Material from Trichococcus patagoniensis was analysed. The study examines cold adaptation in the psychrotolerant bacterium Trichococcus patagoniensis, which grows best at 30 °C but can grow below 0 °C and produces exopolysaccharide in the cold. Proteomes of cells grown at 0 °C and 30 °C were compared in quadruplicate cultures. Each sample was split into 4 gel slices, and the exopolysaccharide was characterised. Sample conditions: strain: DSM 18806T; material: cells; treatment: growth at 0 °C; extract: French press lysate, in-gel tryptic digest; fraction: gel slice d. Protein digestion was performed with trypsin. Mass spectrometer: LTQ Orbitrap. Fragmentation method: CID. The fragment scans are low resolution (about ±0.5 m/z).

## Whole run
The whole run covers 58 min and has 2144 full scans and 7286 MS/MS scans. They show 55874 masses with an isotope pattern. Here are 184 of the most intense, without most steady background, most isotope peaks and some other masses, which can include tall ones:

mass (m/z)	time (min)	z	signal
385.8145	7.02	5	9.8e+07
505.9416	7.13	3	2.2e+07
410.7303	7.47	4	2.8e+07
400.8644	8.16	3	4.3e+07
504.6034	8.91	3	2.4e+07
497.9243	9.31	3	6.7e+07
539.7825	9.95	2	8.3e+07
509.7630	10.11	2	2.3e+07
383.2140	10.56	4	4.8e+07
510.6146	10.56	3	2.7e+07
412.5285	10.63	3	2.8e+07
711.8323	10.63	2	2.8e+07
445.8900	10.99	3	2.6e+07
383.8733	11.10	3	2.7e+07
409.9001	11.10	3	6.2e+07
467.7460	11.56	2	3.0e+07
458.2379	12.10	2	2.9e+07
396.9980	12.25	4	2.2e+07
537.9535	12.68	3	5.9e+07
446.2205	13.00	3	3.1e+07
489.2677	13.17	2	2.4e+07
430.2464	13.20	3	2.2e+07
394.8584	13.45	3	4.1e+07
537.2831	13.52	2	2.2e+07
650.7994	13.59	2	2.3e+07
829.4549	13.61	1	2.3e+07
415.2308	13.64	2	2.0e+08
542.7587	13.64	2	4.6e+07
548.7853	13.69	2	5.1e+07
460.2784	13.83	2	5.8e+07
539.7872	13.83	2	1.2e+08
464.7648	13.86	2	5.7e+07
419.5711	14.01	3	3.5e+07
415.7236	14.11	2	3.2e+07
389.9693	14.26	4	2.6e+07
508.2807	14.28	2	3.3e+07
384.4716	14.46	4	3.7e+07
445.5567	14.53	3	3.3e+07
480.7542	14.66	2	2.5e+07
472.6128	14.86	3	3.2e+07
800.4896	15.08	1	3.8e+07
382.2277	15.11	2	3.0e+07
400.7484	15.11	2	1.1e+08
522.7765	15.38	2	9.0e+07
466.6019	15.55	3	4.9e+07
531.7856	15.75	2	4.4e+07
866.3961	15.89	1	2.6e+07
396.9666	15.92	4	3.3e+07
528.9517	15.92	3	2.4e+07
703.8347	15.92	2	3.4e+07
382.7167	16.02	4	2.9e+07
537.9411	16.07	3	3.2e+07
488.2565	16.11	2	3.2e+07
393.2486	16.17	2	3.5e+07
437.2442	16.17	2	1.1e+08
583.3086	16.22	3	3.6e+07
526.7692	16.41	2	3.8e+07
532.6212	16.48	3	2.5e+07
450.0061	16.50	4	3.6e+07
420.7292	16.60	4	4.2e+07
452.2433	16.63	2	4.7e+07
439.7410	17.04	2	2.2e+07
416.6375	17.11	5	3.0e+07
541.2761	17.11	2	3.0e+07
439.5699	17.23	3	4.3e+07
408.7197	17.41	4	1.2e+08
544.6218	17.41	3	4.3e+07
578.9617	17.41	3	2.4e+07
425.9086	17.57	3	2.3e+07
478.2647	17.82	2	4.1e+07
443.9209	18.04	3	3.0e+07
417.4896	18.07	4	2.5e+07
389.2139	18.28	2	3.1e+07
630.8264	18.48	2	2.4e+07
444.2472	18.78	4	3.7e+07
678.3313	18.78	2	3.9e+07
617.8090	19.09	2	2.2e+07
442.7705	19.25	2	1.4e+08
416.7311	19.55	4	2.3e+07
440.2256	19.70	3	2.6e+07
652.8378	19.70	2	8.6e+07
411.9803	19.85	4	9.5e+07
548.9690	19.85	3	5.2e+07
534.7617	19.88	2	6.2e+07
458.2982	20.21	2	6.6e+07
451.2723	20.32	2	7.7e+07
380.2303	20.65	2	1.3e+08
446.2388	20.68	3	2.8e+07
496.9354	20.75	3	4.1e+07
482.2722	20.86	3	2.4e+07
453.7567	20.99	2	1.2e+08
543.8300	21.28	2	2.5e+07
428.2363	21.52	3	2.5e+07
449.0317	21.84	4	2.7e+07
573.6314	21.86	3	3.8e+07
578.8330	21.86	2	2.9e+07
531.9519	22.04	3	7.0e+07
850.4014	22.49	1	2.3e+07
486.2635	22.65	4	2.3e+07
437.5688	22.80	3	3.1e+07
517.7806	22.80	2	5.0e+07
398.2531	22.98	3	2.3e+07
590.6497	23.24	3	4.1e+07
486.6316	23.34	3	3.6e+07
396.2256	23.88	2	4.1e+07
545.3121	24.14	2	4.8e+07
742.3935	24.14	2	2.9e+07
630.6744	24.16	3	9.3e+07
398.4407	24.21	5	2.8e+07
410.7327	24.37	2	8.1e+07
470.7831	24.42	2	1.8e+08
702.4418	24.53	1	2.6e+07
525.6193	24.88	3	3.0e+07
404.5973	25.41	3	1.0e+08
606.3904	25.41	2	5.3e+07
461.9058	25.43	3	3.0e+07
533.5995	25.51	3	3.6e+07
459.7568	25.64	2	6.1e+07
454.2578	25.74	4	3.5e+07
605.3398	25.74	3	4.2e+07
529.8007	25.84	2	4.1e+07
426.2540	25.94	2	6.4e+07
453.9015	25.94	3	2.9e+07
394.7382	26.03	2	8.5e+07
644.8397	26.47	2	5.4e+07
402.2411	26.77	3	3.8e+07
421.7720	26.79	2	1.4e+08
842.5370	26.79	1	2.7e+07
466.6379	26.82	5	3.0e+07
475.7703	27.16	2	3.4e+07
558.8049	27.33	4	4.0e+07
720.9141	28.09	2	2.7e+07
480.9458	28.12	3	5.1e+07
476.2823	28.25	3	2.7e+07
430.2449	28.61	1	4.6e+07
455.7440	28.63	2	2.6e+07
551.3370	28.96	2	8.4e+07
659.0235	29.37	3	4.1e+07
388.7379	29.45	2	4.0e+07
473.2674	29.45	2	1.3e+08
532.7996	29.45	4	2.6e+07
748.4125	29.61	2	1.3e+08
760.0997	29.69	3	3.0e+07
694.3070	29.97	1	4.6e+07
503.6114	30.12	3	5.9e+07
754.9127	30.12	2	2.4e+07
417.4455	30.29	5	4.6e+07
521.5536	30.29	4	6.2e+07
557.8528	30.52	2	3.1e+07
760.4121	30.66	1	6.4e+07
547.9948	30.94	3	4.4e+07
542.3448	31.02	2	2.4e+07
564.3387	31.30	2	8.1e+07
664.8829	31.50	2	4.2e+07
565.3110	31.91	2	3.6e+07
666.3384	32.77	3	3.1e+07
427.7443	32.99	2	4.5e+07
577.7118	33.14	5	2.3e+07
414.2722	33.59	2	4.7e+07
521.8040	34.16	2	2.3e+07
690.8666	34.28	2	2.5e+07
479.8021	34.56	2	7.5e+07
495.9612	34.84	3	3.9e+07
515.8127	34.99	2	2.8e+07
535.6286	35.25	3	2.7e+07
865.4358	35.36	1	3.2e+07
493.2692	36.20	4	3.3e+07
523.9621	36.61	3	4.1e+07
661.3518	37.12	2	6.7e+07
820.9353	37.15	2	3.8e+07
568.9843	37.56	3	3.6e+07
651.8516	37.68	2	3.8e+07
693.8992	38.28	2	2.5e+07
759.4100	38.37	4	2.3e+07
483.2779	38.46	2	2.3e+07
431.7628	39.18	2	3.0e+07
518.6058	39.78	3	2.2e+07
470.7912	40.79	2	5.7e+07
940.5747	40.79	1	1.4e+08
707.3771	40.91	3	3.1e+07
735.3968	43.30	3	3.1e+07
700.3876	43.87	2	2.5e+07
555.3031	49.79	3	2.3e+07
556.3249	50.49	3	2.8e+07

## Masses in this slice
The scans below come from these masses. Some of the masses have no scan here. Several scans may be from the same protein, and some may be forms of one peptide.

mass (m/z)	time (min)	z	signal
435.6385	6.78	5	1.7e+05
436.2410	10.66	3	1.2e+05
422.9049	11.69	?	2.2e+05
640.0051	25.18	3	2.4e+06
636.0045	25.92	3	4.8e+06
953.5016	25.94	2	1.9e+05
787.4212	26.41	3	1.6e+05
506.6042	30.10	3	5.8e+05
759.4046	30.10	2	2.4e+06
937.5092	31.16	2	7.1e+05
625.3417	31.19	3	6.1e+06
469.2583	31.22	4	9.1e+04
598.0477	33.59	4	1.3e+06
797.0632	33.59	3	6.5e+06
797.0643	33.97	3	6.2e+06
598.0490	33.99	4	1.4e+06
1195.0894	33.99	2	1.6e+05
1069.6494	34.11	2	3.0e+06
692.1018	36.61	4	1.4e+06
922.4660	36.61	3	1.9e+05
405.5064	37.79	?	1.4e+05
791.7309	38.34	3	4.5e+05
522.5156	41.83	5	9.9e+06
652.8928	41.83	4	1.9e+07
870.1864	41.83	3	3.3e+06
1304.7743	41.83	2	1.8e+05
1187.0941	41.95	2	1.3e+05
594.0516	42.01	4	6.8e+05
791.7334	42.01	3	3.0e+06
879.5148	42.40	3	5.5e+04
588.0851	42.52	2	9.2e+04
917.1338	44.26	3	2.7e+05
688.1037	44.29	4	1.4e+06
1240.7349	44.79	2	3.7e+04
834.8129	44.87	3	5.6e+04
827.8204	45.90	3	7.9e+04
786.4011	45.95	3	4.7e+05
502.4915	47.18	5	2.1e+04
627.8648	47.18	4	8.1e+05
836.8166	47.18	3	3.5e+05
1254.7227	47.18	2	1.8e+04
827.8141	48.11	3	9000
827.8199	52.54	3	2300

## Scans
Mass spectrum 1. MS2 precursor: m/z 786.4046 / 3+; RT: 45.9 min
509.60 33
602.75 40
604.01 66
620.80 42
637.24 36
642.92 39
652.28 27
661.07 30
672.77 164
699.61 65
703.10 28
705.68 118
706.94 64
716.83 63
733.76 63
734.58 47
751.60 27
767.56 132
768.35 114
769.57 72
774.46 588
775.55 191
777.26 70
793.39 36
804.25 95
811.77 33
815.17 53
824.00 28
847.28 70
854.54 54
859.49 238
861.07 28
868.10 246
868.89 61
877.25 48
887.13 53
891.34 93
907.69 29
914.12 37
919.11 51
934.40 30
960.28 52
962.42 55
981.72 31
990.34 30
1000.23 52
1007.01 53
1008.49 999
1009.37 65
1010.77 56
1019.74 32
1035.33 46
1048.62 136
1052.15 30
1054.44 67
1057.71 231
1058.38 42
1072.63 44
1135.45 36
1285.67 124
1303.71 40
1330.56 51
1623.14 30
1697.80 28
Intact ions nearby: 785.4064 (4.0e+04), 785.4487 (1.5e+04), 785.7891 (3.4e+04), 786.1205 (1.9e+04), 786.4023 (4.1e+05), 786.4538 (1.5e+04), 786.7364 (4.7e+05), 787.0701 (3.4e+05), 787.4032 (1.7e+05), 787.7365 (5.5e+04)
Fragment ions: y7 (804.25); y8 +S (891.34); y9 +Y (1054.44); y11 +FE (1330.56); y14(2+) +MEK (859.49); y17(2+) +PSL (1008.49); y17(3+) (672.77); y18(3+) +V (705.68); b11 (1303.71); b11(2+) (652.28); b12(2+) +Y (733.76); b13(2+) +S (777.26); b15(2+) +SI (877.25); b17(2+) +MQ (1007.01); b11-18 (1285.67); b18-18(2+) (1048.62); b18(2+) or y18(2+) (1057.71)
Top candidate: EIVPSLMEKFEYSSIMQTPK, probability 99%

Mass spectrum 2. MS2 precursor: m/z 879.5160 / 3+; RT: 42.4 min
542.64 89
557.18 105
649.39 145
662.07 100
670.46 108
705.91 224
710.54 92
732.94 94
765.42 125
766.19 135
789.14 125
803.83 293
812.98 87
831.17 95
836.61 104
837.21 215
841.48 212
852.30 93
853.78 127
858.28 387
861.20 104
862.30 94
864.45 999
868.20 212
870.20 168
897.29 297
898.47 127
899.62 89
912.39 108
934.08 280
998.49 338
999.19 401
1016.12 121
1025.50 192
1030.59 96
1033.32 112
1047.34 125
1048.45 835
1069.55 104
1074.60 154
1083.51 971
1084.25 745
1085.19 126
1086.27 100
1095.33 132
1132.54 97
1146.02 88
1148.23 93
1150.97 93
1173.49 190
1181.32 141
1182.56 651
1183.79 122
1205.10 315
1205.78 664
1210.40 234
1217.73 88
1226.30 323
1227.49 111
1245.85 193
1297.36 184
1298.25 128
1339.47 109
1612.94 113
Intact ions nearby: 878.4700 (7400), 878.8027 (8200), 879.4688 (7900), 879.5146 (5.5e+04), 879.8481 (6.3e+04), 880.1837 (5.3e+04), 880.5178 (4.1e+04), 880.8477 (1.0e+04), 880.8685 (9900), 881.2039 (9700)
Fragment ions: y8 (897.29); y9 +K (1025.50); y11 +GQ (1210.40); y12 +S (1297.36); y12(2+) (649.39); y13(2+) +I (705.91); y15(2+) +TL (812.98); y17(2+) +EL (934.08); y18(2+) +E (998.49); y19(2+) +V (1048.45); y20(2+) +A (1083.51); y21(3+) +K (765.42); y22(2+) +D (1205.10); y23(3+) +L (841.48); b10(2+) (557.18); b11 +L (1226.30); b12 +I (1339.47); b12(2+) (670.46); b16(2+) (870.20); b21(2+) (1146.02); b22(2+) +A (1181.32); b23(2+) +K (1245.85); b10-18 (1095.33); y22(3+) or y15-18(2+) (803.83); y8 iso1 (898.47); b11 iso1 (1227.49); y12 iso1 (1298.25)
Top candidate: NLDKAVEELTLISGQKPVIT(fo)LAKK, probability 75% or other, probability 25%

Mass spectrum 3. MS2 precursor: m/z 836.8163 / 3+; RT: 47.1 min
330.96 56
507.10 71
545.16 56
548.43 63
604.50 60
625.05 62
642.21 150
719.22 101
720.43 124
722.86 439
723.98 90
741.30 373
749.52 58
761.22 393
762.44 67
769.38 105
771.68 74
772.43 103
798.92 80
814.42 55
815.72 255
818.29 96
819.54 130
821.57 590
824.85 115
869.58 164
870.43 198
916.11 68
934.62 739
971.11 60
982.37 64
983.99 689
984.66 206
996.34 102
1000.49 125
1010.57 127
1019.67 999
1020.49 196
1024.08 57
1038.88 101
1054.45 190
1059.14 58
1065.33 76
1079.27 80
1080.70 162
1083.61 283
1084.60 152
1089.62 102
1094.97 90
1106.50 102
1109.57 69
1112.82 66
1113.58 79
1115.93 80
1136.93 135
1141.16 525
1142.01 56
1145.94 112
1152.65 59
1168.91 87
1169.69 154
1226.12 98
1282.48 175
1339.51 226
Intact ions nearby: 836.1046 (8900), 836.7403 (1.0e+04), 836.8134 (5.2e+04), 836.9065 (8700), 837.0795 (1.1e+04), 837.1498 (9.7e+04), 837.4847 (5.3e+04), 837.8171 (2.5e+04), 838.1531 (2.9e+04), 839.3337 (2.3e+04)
Fragment ions: y3 +LAK (330.96); y5 +IT (545.16); y7 +PV (741.30); y8 +K (869.58); y10 +GQ (1054.45); y11 +S(fo) (1169.69); y12 +I (1282.48); y12(2+) (642.21); y16(2+) (870.43); y17(2+) +E (934.62); y18(2+) +V (983.99); y19(2+) +A (1019.67); y20(2+) +K (1083.61); y20(3+) (722.86); y21(2+) +D (1141.16); y21(3+) (761.22); y22(3+) +L (798.92); b10 (1113.58); b12 +LI (1339.51); b18(2+) (982.37); b19(2+) +I (1038.88); b20(2+) +T (1089.62); b21(2+) +L (1145.94); y19-18(2+) (1010.57); b20-18(2+) (1080.70); b21-18(2+) (1136.93)
Top candidate: NLDKAVEELTLIS(fo)GQKPVITLAK, probability 90%

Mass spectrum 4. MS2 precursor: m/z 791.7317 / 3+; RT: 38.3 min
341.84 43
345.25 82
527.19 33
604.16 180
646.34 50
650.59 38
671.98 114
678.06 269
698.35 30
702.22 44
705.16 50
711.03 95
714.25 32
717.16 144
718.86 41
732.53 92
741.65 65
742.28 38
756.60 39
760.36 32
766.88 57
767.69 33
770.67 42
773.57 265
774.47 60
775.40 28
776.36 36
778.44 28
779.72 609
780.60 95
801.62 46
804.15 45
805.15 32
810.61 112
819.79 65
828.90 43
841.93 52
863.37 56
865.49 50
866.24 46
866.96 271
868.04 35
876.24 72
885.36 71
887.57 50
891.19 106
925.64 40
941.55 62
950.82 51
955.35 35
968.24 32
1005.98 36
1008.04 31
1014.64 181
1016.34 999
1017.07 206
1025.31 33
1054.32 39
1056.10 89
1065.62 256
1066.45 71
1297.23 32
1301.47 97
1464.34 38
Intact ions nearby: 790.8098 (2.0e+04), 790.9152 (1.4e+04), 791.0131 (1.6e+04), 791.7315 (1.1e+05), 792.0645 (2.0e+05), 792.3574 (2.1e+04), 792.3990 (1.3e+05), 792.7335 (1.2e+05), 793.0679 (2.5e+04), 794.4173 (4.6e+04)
Compared with scan 1, the neutral mass is about 15.98 Da heavier. The peaks in common include that scan's y7, y8 and y9. Moved by the same mass, divided by the ion's charge: scan 1's b12(2+) to 741.65, b15(2+) to 885.36, b17(2+) to 1014.64, y17(2+) to 1016.34, y17(3+) to 678.06.
Fragment ions: y3 +TPK (345.25); y5 +MQ (604.16); y6 +I (717.16); y7 +S (804.15); y8 +S (891.19); y9 +Y (1054.32); y17(2+) (1016.34); y17(3+) (678.06); y18(3+) +V (711.03); b12(2+) (741.65); b14(2+) +SS (828.90); b15(2+) +I (885.36); b16(2+) +M (950.82); b17(2+) +Q (1014.64); b18(2+) +T (1065.62); y17-18(3+) (671.98); b9-18 (1025.31); b11-18 (1301.47)
Top candidate: EIVPSLM(ox)EKFEYSSIMQTPK, probability 99%

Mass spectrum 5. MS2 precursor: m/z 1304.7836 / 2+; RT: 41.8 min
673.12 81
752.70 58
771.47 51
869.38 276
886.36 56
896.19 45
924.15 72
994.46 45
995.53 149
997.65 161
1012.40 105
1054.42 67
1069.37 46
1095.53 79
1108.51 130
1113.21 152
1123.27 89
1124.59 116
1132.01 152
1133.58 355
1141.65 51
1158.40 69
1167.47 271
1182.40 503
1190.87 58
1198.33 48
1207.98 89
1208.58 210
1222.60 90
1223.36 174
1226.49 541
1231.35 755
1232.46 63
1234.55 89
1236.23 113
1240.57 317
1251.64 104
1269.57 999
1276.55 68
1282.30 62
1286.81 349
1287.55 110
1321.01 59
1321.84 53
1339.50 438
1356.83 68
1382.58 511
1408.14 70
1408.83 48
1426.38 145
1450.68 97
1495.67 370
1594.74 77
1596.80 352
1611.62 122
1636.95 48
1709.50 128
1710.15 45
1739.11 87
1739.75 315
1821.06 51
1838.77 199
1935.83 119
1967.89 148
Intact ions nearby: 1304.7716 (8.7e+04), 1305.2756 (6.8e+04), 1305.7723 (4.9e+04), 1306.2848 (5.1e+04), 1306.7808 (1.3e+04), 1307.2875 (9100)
Compared with scan 3, this peptide measures about 100.13 Da heavier. The peaks in common include scan 3's b10 and b12. Moved by the same mass, divided by the ion's charge: that scan's y11 to 1269.57 (y12 here), y12 to 1382.58 (y13 here), y19(2+) to 1069.37 (y20(2+) here), y20(2+) to 1133.58 (y21(2+) here), y21(2+) to 1190.87 (y22(2+) here).
Fragment ions: y6 (673.12); y8 +PV (869.38); y11 +GQK (1182.40); y12 +S (1269.57); y13 +I (1382.58); y14 +L (1495.67); y15 +T (1596.80); y17 +EL (1838.77); y18 +E (1967.89); y20(2+) +AV (1069.37); y21(2+) +K (1133.58); y22(2+) +D (1190.87); b9 (1012.40); b10 +T (1113.21); b11 +L (1226.49); b12 +I (1339.50); b15 +SGQ (1611.62); b16 +K (1739.75); b18 +PV (1935.83); b21(2+) +ITL (1132.01); b22(2+) +A (1167.47); b23(2+) +K (1231.35); y10-17 (1108.51); y21-18(2+) (1124.59); a11 (1198.33)
Top candidate: NLDKAVEELTLISGQKPVITLAKK, probability 99%

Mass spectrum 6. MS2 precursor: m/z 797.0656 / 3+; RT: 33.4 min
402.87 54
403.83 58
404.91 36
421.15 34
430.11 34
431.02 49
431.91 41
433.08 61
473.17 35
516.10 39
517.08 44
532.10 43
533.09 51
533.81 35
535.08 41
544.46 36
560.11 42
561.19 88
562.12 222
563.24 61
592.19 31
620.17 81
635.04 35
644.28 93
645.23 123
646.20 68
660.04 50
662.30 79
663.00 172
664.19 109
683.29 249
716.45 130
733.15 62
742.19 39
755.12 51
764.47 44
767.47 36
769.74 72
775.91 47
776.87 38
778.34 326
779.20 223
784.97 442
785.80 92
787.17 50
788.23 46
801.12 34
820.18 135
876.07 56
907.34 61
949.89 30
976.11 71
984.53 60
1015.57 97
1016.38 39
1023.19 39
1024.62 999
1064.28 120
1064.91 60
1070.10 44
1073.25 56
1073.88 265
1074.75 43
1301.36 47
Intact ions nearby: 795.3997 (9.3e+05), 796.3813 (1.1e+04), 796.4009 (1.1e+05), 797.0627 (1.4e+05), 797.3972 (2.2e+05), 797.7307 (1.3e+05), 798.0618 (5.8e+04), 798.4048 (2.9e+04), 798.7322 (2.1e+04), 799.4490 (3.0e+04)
Against scan 4, this peptide measures about 16.00 Da heavier. Moved by the same mass, divided by the ion's charge: scan 4's y5 to 620.17, y7 to 820.18, y8 to 907.34, y17(2+) to 1024.62, y17(3+) to 683.29.
Fragment ions: y4 (473.17); y5 +M(ox) (620.17); y7 +SI (820.18); y8 +S (907.34); y17(2+) (1024.62); y17(3+) (683.29); y18(3+) +V (716.45); b13(2+) (784.97); b4-18 (421.15); b18-18(2+) (1064.28); y18(2+) or b18(2+) (1073.88)
Top candidate: EIVPSLM(ox)EKFEYSSIM(ox)QTPK, probability 99%

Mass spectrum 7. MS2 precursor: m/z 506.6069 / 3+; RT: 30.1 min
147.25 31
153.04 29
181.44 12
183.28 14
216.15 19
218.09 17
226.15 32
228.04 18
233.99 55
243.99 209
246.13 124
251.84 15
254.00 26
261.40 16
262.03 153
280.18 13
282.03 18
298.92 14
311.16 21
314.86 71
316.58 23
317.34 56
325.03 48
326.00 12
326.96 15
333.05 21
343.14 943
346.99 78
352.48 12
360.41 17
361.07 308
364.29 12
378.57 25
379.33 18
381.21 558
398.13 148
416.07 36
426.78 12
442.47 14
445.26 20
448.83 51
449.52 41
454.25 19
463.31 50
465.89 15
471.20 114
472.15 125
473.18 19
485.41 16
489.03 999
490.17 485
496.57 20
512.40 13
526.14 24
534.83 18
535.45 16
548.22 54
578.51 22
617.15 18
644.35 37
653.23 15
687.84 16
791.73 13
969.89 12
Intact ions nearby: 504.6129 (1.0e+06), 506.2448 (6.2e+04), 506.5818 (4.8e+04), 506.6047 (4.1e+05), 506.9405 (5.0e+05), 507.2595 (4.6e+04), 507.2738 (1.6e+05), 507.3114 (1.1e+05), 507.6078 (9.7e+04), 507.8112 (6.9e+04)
Fragment ions: y1 +K (147.25); y5 (548.22); y13-18(2+) (644.35)
Top candidate: IVINMGVGDAVSNTK, probability 90%

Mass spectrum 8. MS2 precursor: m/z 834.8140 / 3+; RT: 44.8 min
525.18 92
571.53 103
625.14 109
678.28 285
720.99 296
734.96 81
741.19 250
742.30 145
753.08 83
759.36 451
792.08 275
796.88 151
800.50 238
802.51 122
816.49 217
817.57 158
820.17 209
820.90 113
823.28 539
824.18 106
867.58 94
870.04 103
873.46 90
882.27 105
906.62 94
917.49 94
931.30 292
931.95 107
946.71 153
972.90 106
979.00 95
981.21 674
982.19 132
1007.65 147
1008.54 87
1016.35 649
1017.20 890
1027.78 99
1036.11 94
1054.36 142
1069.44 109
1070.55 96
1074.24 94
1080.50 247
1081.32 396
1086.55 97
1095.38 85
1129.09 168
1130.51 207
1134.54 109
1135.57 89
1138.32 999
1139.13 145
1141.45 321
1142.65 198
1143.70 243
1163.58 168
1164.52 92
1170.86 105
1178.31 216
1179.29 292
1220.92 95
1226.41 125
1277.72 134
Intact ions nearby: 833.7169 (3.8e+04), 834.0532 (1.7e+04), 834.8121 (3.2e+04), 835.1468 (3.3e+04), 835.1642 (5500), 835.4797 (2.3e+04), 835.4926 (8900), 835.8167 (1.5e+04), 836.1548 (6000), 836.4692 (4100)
Relative to scan 3, this peptide measures about 6.01 Da lighter. The peaks in common include scan 3's y7 and y10. Shifted by that mass, divided by the ion's charge: scan 3's b19(2+) to 1036.11, b20(2+) to 1086.55, y17(2+) to 931.30, y18(2+) to 981.21, y19(2+) to 1016.35.
Fragment ions: y7 (741.19); y10 +GQK (1054.36); y11 +S (1141.45); y14(2+) +TLI (734.96); y17(2+) +E(na)EL (931.30); y18(2+) +V (981.21); y19(2+) +A (1016.35); y20(2+) +K (1080.50); y21(2+) +D (1138.32); y21(3+) (759.36); b7 (792.08); b19(2+) (1036.11); b20(2+) +T (1086.55); b9-17 (1017.20); b14(2+) or y21-18(3+) (753.08); y7 iso1 (742.30); y11 iso1 (1142.65)
Top candidate: NLDKAVEELTLISGQKPVITLAK with a sodium ion in place of a proton (+21.982 Da) (unlocalised), probability 90%

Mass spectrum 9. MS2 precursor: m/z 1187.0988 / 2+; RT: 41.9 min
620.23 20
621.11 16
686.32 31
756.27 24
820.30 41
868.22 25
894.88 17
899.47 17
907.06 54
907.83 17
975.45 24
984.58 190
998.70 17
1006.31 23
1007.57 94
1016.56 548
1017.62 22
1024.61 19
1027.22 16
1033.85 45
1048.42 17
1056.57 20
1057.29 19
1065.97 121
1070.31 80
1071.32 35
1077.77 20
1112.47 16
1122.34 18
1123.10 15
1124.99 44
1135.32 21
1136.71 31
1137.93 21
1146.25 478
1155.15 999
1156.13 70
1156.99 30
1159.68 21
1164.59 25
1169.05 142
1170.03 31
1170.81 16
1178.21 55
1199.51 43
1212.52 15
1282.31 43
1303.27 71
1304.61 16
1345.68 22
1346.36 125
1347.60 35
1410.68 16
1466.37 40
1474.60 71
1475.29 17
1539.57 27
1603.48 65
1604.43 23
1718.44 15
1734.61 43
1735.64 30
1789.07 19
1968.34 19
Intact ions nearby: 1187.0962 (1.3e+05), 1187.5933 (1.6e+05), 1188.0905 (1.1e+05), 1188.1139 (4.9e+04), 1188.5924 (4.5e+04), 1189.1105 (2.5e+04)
Relative to scan 6, this peptide measures about 15.99 Da lighter. Recurring here: that scan's y5, y7 and y8. Shifted by that mass, divided by the ion's charge: that scan's y17(2+) to 1016.56.
Fragment ions: y5 (620.23); y7 +SI (820.30); y8 +S (907.06); y9 +Y (1070.31); y10 +E (1199.51); y11 +F (1346.36); y12 +K (1474.60); y13 +E (1603.48); y14 +M (1734.61); y17(2+) +PSL (1016.56); y18(2+) +V (1065.97); b11 (1303.27); b12 +Y (1466.37); y17-18(2+) (1007.57); y9 iso1 (1071.32); y13 iso1 (1604.43)
Top candidate: EIVPSLMEKFEYSSIM(ox)QTPK, probability 99%

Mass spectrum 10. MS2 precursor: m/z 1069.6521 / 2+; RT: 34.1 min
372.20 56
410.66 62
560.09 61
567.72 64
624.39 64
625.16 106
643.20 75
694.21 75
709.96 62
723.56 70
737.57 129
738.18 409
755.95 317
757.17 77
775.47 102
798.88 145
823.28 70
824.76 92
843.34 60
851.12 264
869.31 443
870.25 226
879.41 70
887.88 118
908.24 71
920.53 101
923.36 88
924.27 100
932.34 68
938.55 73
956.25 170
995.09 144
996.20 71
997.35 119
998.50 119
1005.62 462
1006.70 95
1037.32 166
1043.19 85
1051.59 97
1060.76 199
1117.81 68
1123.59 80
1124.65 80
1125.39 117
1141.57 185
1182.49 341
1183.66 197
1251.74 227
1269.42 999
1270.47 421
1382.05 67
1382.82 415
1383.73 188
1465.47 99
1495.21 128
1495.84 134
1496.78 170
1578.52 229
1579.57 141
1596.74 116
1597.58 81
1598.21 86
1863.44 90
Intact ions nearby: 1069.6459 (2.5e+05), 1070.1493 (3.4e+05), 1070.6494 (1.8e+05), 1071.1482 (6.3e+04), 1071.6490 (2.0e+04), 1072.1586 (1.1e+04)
Compared with scan 5, the neutral mass is about 470.26 Da lighter. The peaks in common include scan 5's y11, y13, y14 and y15. Shifted by that mass, divided by the ion's charge: that scan's b10 to 643.20 (b6 here), b11 to 755.95 (b7 here), b15 to 1141.57 (b11 here), b18 to 1465.47 (b14 here), b22(2+) to 932.34 (b18(2+) here).
Fragment ions: y5 (560.09); y9 (997.35); y10 +Q (1125.39); y11 +G (1182.49); y13 +IS (1382.82); y14 +L (1495.84); y15 +T (1596.74); y15(2+) (798.88); b6 (643.20); b7 +L (755.95); b9 +IS (956.25); b11 +GQ (1141.57); b14 +KPV (1465.47); b15 +I (1578.52); b18(2+) +TLA (932.34); b6-18 (625.16); b7-18 (738.18); b8-18 (851.12); b11-18 (1123.59); y8 or b8 (869.31); y12 or b12 (1269.42); y11 iso1 (1183.66); y13 iso1 (1383.73); b15 iso1 (1579.57); y15 iso1 (1597.58)
Top candidate: AVEELTLISGQKPVITLAKK, probability 99%

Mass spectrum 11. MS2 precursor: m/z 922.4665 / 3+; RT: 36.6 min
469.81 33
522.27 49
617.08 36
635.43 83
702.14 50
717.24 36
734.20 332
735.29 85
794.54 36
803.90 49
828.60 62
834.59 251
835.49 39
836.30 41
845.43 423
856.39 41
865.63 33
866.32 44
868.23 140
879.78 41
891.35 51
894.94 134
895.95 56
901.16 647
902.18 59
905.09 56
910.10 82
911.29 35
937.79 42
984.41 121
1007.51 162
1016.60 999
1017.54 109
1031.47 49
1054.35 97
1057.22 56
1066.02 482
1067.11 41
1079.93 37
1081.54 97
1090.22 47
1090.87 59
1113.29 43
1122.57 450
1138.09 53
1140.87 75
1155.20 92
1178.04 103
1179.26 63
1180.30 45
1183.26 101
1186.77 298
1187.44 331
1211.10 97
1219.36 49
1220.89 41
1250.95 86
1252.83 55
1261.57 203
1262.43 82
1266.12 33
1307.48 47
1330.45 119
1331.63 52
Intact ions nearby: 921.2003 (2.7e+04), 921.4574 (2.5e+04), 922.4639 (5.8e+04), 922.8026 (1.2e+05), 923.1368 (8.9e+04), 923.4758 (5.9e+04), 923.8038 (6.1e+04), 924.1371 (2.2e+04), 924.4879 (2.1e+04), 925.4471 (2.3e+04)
Relative to scan 4, this peptide measures about 392.20 Da heavier. The peaks in common include scan 4's y8, y9 and y17(2+). Shifted by that mass, divided by the ion's charge: scan 4's b12(2+) to 937.79 (b15(2+) here), b15(2+) to 1081.54 (b18(2+) here), b17(2+) to 1211.10 (b20(2+) here), b18(2+) to 1261.57 (b21(2+) here).
Fragment ions: y8 (891.35); y9 +Y (1054.35); y10 +E (1183.26); y11 +F (1330.45); y17(2+) (1016.60); y18(2+) +V (1066.02); y19(2+) +I (1122.57); y20(2+) +E (1187.44); y21(2+) +K (1250.95); y21(3+) (834.59); b5 (635.43); b6 +V (734.20); b9 +PSL (1031.47); b11 +M(ox)E (1307.48); b14(2+) +KFE (856.39); b15(2+) +Y (937.79); b18(2+) +SSI (1081.54); b20(2+) +MQ (1211.10); b21(2+) +T (1261.57); y17-18(2+) (1007.51); y20-18(2+) (1178.04); y22(3+) or y14(2+) (868.23); b6 iso1 (735.29); y11 iso1 (1331.63)
Top candidate: YTKEIVPSLM(ox)EKFEYSSIMQTPK, probability 99%

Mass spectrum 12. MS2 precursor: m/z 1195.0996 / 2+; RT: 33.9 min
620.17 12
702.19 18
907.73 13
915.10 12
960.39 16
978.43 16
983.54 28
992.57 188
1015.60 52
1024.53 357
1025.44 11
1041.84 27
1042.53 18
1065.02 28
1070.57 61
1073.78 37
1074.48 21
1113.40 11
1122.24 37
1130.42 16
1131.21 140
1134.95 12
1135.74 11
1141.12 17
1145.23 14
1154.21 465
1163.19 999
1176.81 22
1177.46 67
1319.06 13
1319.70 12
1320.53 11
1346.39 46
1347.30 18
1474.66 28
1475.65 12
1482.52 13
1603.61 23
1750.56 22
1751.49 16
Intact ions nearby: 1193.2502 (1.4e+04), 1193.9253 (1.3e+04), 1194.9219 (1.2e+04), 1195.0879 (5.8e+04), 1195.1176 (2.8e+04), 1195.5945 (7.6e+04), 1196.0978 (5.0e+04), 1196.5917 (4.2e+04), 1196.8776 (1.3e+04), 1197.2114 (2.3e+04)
Relative to scan 9, this peptide measures about 16.00 Da heavier. Shared peaks include that scan's y5, y9, y11, y12 and y13. Moved by the same mass, divided by the ion's charge: that scan's y14 to 1750.56, y17(2+) to 1024.53.
Fragment ions: y5 (620.17); y9 (1070.57); y11 +FE (1346.39); y12 +K (1474.66); y13 +E (1603.61); y14 +M(ox) (1750.56); y17(2+) +PSL (1024.53); y18(2+) +V (1074.48); y11 iso1 (1347.30); y12 iso1 (1475.65); y14 iso1 (1751.49)
Top candidate: EIVPSLM(ox)EKFEYSSIM(ox)QTPK, probability 99%

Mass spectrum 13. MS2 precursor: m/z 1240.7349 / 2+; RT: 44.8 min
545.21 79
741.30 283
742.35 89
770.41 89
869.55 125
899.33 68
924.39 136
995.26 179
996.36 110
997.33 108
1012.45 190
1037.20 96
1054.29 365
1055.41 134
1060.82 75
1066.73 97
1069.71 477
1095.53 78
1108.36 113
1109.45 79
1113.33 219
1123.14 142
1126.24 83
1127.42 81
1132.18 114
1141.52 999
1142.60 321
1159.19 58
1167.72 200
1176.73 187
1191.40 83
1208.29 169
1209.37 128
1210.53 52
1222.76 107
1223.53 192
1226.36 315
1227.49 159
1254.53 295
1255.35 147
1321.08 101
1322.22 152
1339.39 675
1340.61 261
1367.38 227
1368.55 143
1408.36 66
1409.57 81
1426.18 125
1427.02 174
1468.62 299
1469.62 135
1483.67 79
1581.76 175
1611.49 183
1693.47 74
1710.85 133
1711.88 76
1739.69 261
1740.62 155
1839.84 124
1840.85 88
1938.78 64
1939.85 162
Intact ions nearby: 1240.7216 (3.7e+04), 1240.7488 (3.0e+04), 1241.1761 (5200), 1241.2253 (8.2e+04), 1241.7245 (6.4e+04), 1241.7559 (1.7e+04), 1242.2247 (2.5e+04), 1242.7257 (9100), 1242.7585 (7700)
Against scan 8, this peptide measures about 21.96 Da lighter. Shared peaks include that scan's y7, y10 and y11. Moved by the same mass, divided by the ion's charge: scan 8's b7 to 770.41, y20(2+) to 1069.71.
Fragment ions: y5 (545.21); y7 +PV (741.30); y8 +K (869.55); y10 +GQ (1054.29); y11 +S (1141.52); y12 +I (1254.53); y13 +L (1367.38); y14 +T (1468.62); y15 +L (1581.76); y16 +E (1710.85); y17 +E (1839.84); y18 +V (1938.78); y20(2+) +KA (1069.71); b7 (770.41); b8 +E (899.33); b9 +L (1012.45); b10 +T (1113.33); b11 +L (1226.36); b12 +I (1339.39); b14 +SG (1483.67); b15 +Q (1611.49); b16 +K (1739.69); b21(2+) (1132.18); b22(2+) +A (1167.72); b9-17 (995.26); b10-18 (1095.53); b11-18 (1208.29); b13-18 (1408.36); b13-17 (1409.57); y7 iso1 (742.35); b9-17 iso1 (996.36); y10 iso1 (1055.41); y11 iso1 (1142.60); b11 iso1 (1227.49); y12 iso1 (1255.35); y13 iso1 (1368.55); y14 iso1 (1469.62); y16 iso1 (1711.88); b16 iso1 (1740.62); y17 iso1 (1840.85)
Top candidate: NLDKAVEELTLISGQKPVITLAK, probability 99%

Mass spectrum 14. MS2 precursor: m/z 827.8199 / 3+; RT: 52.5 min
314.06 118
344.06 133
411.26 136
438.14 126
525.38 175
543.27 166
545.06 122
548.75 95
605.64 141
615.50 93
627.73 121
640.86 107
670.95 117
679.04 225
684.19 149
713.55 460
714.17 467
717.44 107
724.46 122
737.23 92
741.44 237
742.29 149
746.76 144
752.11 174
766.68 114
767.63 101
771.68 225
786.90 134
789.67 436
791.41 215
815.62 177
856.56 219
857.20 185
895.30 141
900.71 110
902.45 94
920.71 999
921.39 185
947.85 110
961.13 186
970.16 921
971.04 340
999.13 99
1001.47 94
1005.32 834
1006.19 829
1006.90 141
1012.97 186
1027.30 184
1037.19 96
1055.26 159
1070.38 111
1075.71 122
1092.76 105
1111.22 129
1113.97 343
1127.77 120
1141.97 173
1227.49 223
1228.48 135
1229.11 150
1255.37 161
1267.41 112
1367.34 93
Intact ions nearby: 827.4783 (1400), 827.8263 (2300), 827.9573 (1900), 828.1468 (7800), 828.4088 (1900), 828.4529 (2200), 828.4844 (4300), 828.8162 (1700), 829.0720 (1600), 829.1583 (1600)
Against scan 3, this peptide measures about 26.99 Da lighter. Shared peaks include that scan's y7. Shifted by that mass, divided by the ion's charge: scan 3's y17(2+) to 920.71, y18(2+) to 970.16, y20(3+) to 713.55, y22(3+) to 789.67.
Fragment ions: y7 (741.44); y15(2+) (791.41); y17(2+) +EE (920.71); y18(2+) +V (970.16); y19(2+) +A (1005.32); y20(3+) +K (713.55); y22(3+) +LD (789.67); b3 +N(deam)LD (344.06); b5 +KA (543.27); b11 (1227.49); b13(2+) +IS (714.17); y7-17 (724.46); b12(2+) or y19(3+) (670.95); y7 iso1 (742.29); b11 iso1 (1228.48)
Top candidate: N(deam)LDKAVEELTLISGQKPVITLAK, probability 70% or other, probability 30%

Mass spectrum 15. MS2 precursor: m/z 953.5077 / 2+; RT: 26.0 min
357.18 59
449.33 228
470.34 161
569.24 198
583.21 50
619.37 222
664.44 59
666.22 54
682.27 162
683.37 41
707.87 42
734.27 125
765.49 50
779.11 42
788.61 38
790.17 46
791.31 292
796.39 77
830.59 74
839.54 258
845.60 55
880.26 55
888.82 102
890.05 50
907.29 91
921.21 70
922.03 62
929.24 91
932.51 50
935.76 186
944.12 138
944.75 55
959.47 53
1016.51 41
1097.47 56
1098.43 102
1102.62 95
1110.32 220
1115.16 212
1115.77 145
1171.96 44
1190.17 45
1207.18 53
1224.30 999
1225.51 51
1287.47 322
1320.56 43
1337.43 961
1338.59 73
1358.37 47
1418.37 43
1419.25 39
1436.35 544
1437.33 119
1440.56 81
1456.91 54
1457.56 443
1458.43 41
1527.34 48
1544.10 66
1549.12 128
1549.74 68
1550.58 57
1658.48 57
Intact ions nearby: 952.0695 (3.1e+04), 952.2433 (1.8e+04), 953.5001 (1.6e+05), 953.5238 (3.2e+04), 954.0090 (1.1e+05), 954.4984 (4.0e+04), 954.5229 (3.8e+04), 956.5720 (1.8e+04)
Fragment ions: y4 (449.33); y6 +AV (619.37); y7 +D (734.27); y8 +G (791.31); y11 +M(diox)GV (1110.32); y12 +N (1224.30); y13 +I (1337.43); y14 +V (1436.35); y15 +I (1549.74); y16(2+) +K (839.54); b3 +IDK (357.18); b4 +I (470.34); b5 +V (569.24); b6 +I (682.27); b7 +N (796.39); b8 +M(diox) (959.47); b9 +G (1016.51); b12 +VGD (1287.47); b13 +A (1358.37); b14 +V (1457.56); b16 +SN (1658.48); y10-18 (929.24); y13-17 (1320.56); b6-18 (664.44); b7-17 (779.11); b10-18 (1097.47); b10-17 (1098.43); b14-17 (1440.56); precursor-18(2+) (944.12); b6 iso1 (683.37); y13 iso1 (1338.59); y14 iso1 (1437.33); b14 iso1 (1458.43); y15 iso1 (1550.58)
Top candidate: IDKIVINM(diox)GVGDAVSNTK, probability 90%

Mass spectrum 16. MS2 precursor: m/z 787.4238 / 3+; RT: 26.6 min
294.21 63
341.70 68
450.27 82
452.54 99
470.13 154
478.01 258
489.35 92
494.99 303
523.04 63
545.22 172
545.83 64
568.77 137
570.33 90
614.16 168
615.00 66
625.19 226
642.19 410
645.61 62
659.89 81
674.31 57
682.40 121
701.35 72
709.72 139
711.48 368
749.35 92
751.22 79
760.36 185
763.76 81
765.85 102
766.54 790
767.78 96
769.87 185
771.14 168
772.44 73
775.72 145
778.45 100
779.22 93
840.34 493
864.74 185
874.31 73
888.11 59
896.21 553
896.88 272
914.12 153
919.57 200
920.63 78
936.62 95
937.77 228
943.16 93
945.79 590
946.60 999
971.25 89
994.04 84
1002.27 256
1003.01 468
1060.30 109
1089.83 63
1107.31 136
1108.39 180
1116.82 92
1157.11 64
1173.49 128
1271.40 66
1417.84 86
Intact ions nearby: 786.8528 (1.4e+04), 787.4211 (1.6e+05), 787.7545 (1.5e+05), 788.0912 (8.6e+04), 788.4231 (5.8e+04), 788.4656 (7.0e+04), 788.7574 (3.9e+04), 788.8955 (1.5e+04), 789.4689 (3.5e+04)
Fragment ions: y4 (489.35); y8 (919.57); y10 +AV (1089.83); y10(2+) (545.22); y14 (1417.84); y14(2+) (709.72); y16(2+) +NM(ox) (840.34); y17(2+) +I (896.21); y18(2+) +V (945.79); y19(2+) +I (1003.01); y20(3+) +K (711.48); b4 (470.13); b6 +VI (682.40); b6(2+) (341.70); b18(2+) (936.62); y6-17 (701.35); b7-18 (778.45); y8 iso1 (920.63)
Top candidate: IDKIVINM(ox)GVGDAVSNTKNLDK, probability 90%

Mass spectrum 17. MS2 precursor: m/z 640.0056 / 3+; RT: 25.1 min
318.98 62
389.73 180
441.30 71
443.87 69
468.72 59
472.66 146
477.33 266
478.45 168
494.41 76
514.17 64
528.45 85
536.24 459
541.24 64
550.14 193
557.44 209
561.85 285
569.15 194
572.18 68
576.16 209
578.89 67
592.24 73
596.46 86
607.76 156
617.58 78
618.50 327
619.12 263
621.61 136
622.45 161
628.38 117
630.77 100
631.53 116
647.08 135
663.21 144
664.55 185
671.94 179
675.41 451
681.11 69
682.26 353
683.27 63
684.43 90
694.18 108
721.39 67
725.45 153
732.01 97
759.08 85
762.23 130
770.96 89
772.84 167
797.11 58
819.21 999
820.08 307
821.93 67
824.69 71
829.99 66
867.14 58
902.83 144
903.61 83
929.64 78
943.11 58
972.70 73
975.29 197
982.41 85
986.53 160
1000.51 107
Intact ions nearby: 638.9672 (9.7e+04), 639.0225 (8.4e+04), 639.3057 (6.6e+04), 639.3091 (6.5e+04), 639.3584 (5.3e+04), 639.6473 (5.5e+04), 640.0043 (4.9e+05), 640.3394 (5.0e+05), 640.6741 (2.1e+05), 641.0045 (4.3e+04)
Compared with scan 16, the neutral mass is about 442.25 Da lighter. Recurring here: scan 16's b6. Moved by the same mass, divided by the ion's charge: scan 16's y10 to 647.08 (y6 here), y14 to 975.29 (y10 here), y17(2+) to 675.41 (y13(2+) here).
Fragment ions: y5 (576.16); y6 +A (647.08); y7 +D (762.23); y8 +G (819.21); y10 +GV (975.29); y11(2+) +M(ox) (561.85); y12(2+) +N (618.50); y13(2+) +I (675.41); y17(2+) (902.83); b5 (569.15); b6 +I (682.26); b9 +NM(ox)G (1000.51); b10(2+) +V (550.14); b11(2+) +G (578.89); b13(2+) +DA (671.94); b14(2+) +V (721.39); b16(2+) +SN (821.93); b9-18 (982.41); b6 iso1 (683.27); y8 iso1 (820.08)
Top candidate: IDKIVINM(ox)GVGDAVSNT(fo)K, probability 65% or IDKIVINM(ox)GVGDAVS(fo)NTK, probability 20%
The doubt is over which residue is modified.

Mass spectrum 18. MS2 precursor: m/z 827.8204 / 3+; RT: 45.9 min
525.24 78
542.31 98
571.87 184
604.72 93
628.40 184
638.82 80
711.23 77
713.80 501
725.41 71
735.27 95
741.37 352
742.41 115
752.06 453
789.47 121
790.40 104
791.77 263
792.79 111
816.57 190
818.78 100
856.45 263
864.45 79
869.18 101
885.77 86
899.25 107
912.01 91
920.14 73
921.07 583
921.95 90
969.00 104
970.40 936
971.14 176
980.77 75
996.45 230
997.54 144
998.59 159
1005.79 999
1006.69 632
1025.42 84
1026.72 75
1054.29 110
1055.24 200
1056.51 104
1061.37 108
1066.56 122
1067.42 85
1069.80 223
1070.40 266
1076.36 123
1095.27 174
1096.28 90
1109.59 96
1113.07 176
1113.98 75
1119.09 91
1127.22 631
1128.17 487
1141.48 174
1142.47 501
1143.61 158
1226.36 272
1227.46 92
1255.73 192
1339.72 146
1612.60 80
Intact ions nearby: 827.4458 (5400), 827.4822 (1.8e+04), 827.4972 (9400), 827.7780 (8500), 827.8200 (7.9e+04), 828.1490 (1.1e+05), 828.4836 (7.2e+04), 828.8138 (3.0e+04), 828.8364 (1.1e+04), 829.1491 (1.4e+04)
Relative to scan 13, the neutral mass is about 0.98 Da heavier. The peaks in common include that scan's b8, b11, b12, y7 and y8.
Fragment ions: y7 (741.37); y8 +K (869.18); y9 +Q(deam) (998.59); y10 +G (1055.24); y11 +S (1142.47); y11(2+) (571.87); y12 +I (1255.73); y12(2+) (628.40); y14(2+) +TL (735.27); y15(2+) +L (791.77); y16(2+) +E (856.45); y17(2+) +E (921.07); y18(2+) +V (970.40); y19(2+) +A (1005.79); y20(2+) +K (1070.40); y21(2+) +D (1127.22); y21(3+) (752.06); b5 (542.31); b8 +VEE (899.25); b11 +LTL (1226.36); b12 +I (1339.72); b15 +SGQ(deam) (1612.60); b18(2+) +KPV (969.00); b19(2+) +I (1025.42); b20(2+) +T (1076.36); y17-18(2+) (912.01); b5-17 (525.24); b11-18(2+) (604.72); b13(2+) or y20(3+) (713.80); y11 iso1 (1143.61); b11 iso1 (1227.46)
Top candidate: NLDKAVEELTLISGQ(deam)KPVITLAK, probability 98%

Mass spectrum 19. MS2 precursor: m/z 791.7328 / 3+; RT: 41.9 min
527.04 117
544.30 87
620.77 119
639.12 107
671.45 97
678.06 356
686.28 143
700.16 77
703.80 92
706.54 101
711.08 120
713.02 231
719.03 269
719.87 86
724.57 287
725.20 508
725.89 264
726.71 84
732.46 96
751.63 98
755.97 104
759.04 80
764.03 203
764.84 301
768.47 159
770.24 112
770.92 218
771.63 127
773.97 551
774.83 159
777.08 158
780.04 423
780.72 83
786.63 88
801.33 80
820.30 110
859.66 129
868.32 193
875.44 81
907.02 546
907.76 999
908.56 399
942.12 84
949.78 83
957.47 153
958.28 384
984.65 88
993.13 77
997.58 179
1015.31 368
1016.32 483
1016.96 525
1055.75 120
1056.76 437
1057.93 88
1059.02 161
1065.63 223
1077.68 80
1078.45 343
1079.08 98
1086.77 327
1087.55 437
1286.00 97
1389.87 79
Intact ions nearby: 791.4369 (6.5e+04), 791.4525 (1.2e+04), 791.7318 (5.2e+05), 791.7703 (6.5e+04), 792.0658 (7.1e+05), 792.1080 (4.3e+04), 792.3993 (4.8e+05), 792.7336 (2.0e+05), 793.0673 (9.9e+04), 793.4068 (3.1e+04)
Against scan 6, this peptide measures about 16.00 Da lighter. The peaks in common include that scan's y7. Shifted by that mass, divided by the ion's charge: that scan's y17(2+) to 1016.96, y17(3+) to 678.06.
Fragment ions: y7 (820.30); y17(2+) (1016.96); y17(3+) (678.06); b7 (770.24); b17(2+) (1015.31); b18(2+) +T (1065.63); b13-18(2+) (768.47); b16-18(2+) (942.12); y14(2+) or b15-18(2+) (868.32)
Top candidate: EIVPSLMEKFEYSSIM(ox)QTPK, probability 85% or other, probability 15%

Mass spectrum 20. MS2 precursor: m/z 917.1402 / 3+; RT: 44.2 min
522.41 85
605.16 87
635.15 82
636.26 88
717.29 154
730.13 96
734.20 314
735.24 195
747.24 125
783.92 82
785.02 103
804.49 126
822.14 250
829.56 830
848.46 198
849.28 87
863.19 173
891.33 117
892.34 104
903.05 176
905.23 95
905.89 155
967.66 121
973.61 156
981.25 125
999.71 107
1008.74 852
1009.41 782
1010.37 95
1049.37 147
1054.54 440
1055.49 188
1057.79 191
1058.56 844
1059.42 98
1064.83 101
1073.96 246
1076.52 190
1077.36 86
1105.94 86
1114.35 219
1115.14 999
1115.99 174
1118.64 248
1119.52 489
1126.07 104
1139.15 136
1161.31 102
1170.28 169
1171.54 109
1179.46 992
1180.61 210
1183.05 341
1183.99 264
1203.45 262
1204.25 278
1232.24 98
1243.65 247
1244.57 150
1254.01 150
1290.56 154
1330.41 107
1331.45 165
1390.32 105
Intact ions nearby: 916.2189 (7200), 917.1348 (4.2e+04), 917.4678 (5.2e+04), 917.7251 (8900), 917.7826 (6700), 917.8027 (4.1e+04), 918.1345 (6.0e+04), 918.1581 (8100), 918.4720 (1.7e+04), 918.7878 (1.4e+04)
Compared with scan 11, this peptide measures about 15.98 Da lighter. The peaks in common include scan 11's b6, y8 and y9. Moved by the same mass, divided by the ion's charge: scan 11's b14(2+) to 848.46, b20(2+) to 1203.45, b21(2+) to 1254.01, y17(2+) to 1008.74, y20(2+) to 1179.46.
Fragment ions: y7 (804.49); y8 +S (891.33); y9 +Y (1054.54); y12(2+) +KFE (730.13); y17(2+) (1008.74); y20(2+) +EIV (1179.46); y21(3+) +K (829.56); b4 (522.41); b6 +IV (734.20); b13(2+) (783.92); b14(2+) +E (848.46); b16(2+) +YS (973.61); b19(2+) +SIM (1139.15); b20(2+) +Q (1203.45); b21(2+) +T (1254.01); y6 or b6-17 (717.29); b6 iso1 (735.24); y9 iso1 (1055.49)
Top candidate: YTKEIVPSLMEKFEYSSIMQTPK, probability 99%

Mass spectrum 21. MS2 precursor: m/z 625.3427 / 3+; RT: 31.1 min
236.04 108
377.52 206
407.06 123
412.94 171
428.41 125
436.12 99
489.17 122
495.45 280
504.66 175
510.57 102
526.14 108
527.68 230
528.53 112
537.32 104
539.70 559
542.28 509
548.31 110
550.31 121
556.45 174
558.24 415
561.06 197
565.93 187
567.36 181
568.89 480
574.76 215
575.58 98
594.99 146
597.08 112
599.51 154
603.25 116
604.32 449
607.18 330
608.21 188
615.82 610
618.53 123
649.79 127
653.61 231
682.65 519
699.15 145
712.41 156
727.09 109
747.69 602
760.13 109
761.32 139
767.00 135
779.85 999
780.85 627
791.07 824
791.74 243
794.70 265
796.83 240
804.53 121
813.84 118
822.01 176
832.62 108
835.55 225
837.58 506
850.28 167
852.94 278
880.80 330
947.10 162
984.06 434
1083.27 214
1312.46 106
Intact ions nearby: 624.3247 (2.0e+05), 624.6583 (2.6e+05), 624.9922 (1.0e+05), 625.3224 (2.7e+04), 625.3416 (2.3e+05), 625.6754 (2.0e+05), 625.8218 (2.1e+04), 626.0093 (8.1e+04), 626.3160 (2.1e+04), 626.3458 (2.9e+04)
Compared with scan 15, this peptide measures about 31.99 Da lighter. Recurring here: that scan's b5 and y8. Shifted by that mass: that scan's b9 to 984.06.
Fragment ions: y8 (791.07); y10 +GV (947.10); y11(2+) +M (539.70); y12(2+) +N (597.08); y13(2+) +I (653.61); y17(2+) (880.80); b5 (568.89); b9 (984.06); b10 +V (1083.27); b10(2+) (542.28); b16(2+) (813.84); b15-18(2+) (747.69)
Top candidate: IDKIVINMGVGDAVSNTK, probability 99%

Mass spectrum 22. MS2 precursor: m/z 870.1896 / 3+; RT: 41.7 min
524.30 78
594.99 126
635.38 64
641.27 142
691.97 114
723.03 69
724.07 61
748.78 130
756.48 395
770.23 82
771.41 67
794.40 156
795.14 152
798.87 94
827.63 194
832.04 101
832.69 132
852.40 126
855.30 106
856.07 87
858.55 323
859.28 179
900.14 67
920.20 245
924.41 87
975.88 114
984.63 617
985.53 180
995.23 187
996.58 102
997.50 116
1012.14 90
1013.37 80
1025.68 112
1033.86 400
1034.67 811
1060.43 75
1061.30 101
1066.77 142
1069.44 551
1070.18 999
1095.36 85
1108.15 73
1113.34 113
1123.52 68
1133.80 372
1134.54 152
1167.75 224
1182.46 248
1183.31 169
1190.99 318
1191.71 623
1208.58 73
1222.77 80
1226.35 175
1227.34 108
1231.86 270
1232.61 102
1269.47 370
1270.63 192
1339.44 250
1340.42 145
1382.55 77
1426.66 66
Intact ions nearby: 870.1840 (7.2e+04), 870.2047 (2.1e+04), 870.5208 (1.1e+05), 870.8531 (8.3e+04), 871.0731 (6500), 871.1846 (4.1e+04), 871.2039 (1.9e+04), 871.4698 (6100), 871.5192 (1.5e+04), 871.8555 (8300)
The same neutral mass as scan 5, in a different charge state and at about the same time. The peaks in common include scan 5's b12, b22(2+), y11, y12, y13, y20(2+), y21(2+) and y22(2+).
Fragment ions: y9 (997.50); y11 +GQ (1182.46); y12 +S (1269.47); y12(2+) (635.38); y13 +I (1382.55); y13(2+) (691.97); y14(2+) +L (748.78); y15(2+) +T (798.87); y16(2+) +L (855.30); y17(2+) +E (920.20); y18(2+) +E (984.63); y19(2+) +V (1033.86); y20(2+) +A (1069.44); y21(2+) +K (1133.80); y22(2+) +D (1190.99); y22(3+) (794.40); y23(3+) +L (832.04); b6 (641.27); b7 +E (770.23); b9 +EL (1012.14); b10 +T (1113.34); b11 +L (1226.35); b12 +I (1339.44); b13 +S (1426.66); b22(2+) (1167.75); b23(2+) +K (1231.86); y8-17 (852.40); y20-18(2+) (1060.43); b9-17 (995.23); b10-18 (1095.36); b11-18 (1208.58); y11 iso1 (1183.31); b11 iso1 (1227.34); y12 iso1 (1270.63); b12 iso1 (1340.42)
Top candidate: NLDKAVEELTLISGQKPVITLAKK, probability 99%

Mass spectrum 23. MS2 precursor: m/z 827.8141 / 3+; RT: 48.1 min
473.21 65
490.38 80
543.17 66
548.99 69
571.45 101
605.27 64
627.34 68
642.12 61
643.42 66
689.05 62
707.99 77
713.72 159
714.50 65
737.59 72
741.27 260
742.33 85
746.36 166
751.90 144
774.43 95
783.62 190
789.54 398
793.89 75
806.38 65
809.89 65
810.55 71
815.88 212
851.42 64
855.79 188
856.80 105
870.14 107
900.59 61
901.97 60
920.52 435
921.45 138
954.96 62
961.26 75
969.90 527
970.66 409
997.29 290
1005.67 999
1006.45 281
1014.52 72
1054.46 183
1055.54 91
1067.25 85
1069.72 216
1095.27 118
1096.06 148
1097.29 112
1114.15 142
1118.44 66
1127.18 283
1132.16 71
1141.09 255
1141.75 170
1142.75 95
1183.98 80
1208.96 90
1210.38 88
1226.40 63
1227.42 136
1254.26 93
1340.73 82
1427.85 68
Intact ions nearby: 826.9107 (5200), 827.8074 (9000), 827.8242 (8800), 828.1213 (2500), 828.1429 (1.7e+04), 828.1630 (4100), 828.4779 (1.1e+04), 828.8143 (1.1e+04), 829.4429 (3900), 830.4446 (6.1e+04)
The same precursor as scan 18, but 2 min later. A modification may sit on another residue here, which would move the fragments between the two sites. The peaks in common include scan 18's y7, y11(2+), y18(2+), y19(2+), y21(2+) and y21(3+).
Fragment ions: y7 (741.27); y9 +QK (997.29); y10 +G (1054.46); y11(2+) +S (571.45); y16(2+) (855.79); y17(2+) +E (920.52); y18(2+) +V (969.90); y19(2+) +A (1005.67); y20(2+) +K (1069.72); y21(2+) +D (1127.18); y21(3+) (751.90); y22(2+) +L (1183.98); y22(3+) (789.54); b5 (543.17); b6 +V (642.12); b11 (1227.42); b12 +I (1340.73); y8-18 (851.42); b11-18(2+) (605.27); y7 iso1 (742.33); y10 iso1 (1055.54)
Top candidate: N(deam)LDKAVEELTLISGQKPVITLAK, probability 95%

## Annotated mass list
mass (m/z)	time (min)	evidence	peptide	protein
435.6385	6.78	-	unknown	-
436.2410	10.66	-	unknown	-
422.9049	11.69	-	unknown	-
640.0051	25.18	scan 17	IDKIVINM(ox)GVGDAVSNT(fo)K (site uncertain)	rplE
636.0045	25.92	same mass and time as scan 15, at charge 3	IDKIVINM(diox)GVGDAVSNTK	rplE
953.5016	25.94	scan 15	IDKIVINM(diox)GVGDAVSNTK	rplE
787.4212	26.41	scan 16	IDKIVINM(ox)GVGDAVSNTKNLDK	rplE
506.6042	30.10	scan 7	IVINMGVGDAVSNTK	rplE
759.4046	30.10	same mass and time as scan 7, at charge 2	IVINMGVGDAVSNTK	rplE
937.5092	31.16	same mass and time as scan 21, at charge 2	IDKIVINMGVGDAVSNTK	rplE
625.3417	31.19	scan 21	IDKIVINMGVGDAVSNTK	rplE
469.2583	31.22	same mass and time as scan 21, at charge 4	IDKIVINMGVGDAVSNTK	rplE
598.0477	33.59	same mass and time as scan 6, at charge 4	EIVPSLM(ox)EKFEYSSIM(ox)QTPK	rplE
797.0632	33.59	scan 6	EIVPSLM(ox)EKFEYSSIM(ox)QTPK	rplE
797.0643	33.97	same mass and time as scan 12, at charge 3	EIVPSLM(ox)EKFEYSSIM(ox)QTPK	rplE
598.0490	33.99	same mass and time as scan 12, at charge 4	EIVPSLM(ox)EKFEYSSIM(ox)QTPK	rplE
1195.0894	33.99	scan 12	EIVPSLM(ox)EKFEYSSIM(ox)QTPK	rplE
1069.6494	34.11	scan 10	AVEELTLISGQKPVITLAKK	rplE
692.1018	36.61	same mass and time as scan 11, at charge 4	YTKEIVPSLM(ox)EKFEYSSIMQTPK	rplE
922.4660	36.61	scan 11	YTKEIVPSLM(ox)EKFEYSSIMQTPK	rplE
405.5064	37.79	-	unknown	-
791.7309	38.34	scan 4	EIVPSLM(ox)EKFEYSSIMQTPK	rplE
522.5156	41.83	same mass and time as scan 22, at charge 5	NLDKAVEELTLISGQKPVITLAKK	rplE
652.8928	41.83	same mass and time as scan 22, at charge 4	NLDKAVEELTLISGQKPVITLAKK	rplE
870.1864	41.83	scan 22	NLDKAVEELTLISGQKPVITLAKK	rplE
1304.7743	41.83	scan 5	NLDKAVEELTLISGQKPVITLAKK	rplE
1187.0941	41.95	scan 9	EIVPSLMEKFEYSSIM(ox)QTPK	rplE
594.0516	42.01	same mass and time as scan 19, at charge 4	EIVPSLMEKFEYSSIM(ox)QTPK	rplE
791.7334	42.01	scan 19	EIVPSLMEKFEYSSIM(ox)QTPK	rplE
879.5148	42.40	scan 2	NLDKAVEELTLISGQKPVIT(fo)LAKK (uncertain)	rplE, if the peptide is right
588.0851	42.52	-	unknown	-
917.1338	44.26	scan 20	YTKEIVPSLMEKFEYSSIMQTPK	rplE
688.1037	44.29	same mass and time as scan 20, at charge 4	YTKEIVPSLMEKFEYSSIMQTPK	rplE
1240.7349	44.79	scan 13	NLDKAVEELTLISGQKPVITLAK	rplE
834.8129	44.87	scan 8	NLDKAVEELTLISGQKPVITLAK plus a sodium ion in place of a proton (+21.982 Da), site not determined	rplE
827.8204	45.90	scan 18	NLDKAVEELTLISGQ(deam)KPVITLAK	rplE
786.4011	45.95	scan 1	EIVPSLMEKFEYSSIMQTPK	rplE
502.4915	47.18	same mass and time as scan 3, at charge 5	NLDKAVEELTLIS(fo)GQKPVITLAK	rplE
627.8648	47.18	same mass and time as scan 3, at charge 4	NLDKAVEELTLIS(fo)GQKPVITLAK	rplE
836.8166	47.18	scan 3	NLDKAVEELTLIS(fo)GQKPVITLAK	rplE
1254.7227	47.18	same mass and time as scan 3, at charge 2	NLDKAVEELTLIS(fo)GQKPVITLAK	rplE
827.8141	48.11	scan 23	N(deam)LDKAVEELTLISGQKPVITLAK	rplE
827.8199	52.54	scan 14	N(deam)LDKAVEELTLISGQKPVITLAK (uncertain)	rplE, if the peptide is right

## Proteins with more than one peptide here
- Scans 1, 3, 4, 5, 6, 7, 8, 9, 10, 11, 12, 13, 15, 16, 17, 18, 19, 20, 21, 22 and 23: 8 peptides of Large ribosomal subunit protein uL5 (rplE, A0A2T5IP92). These scans cover residues 8-72 of its 179 residues. Scans 2 and 14 may belong here too.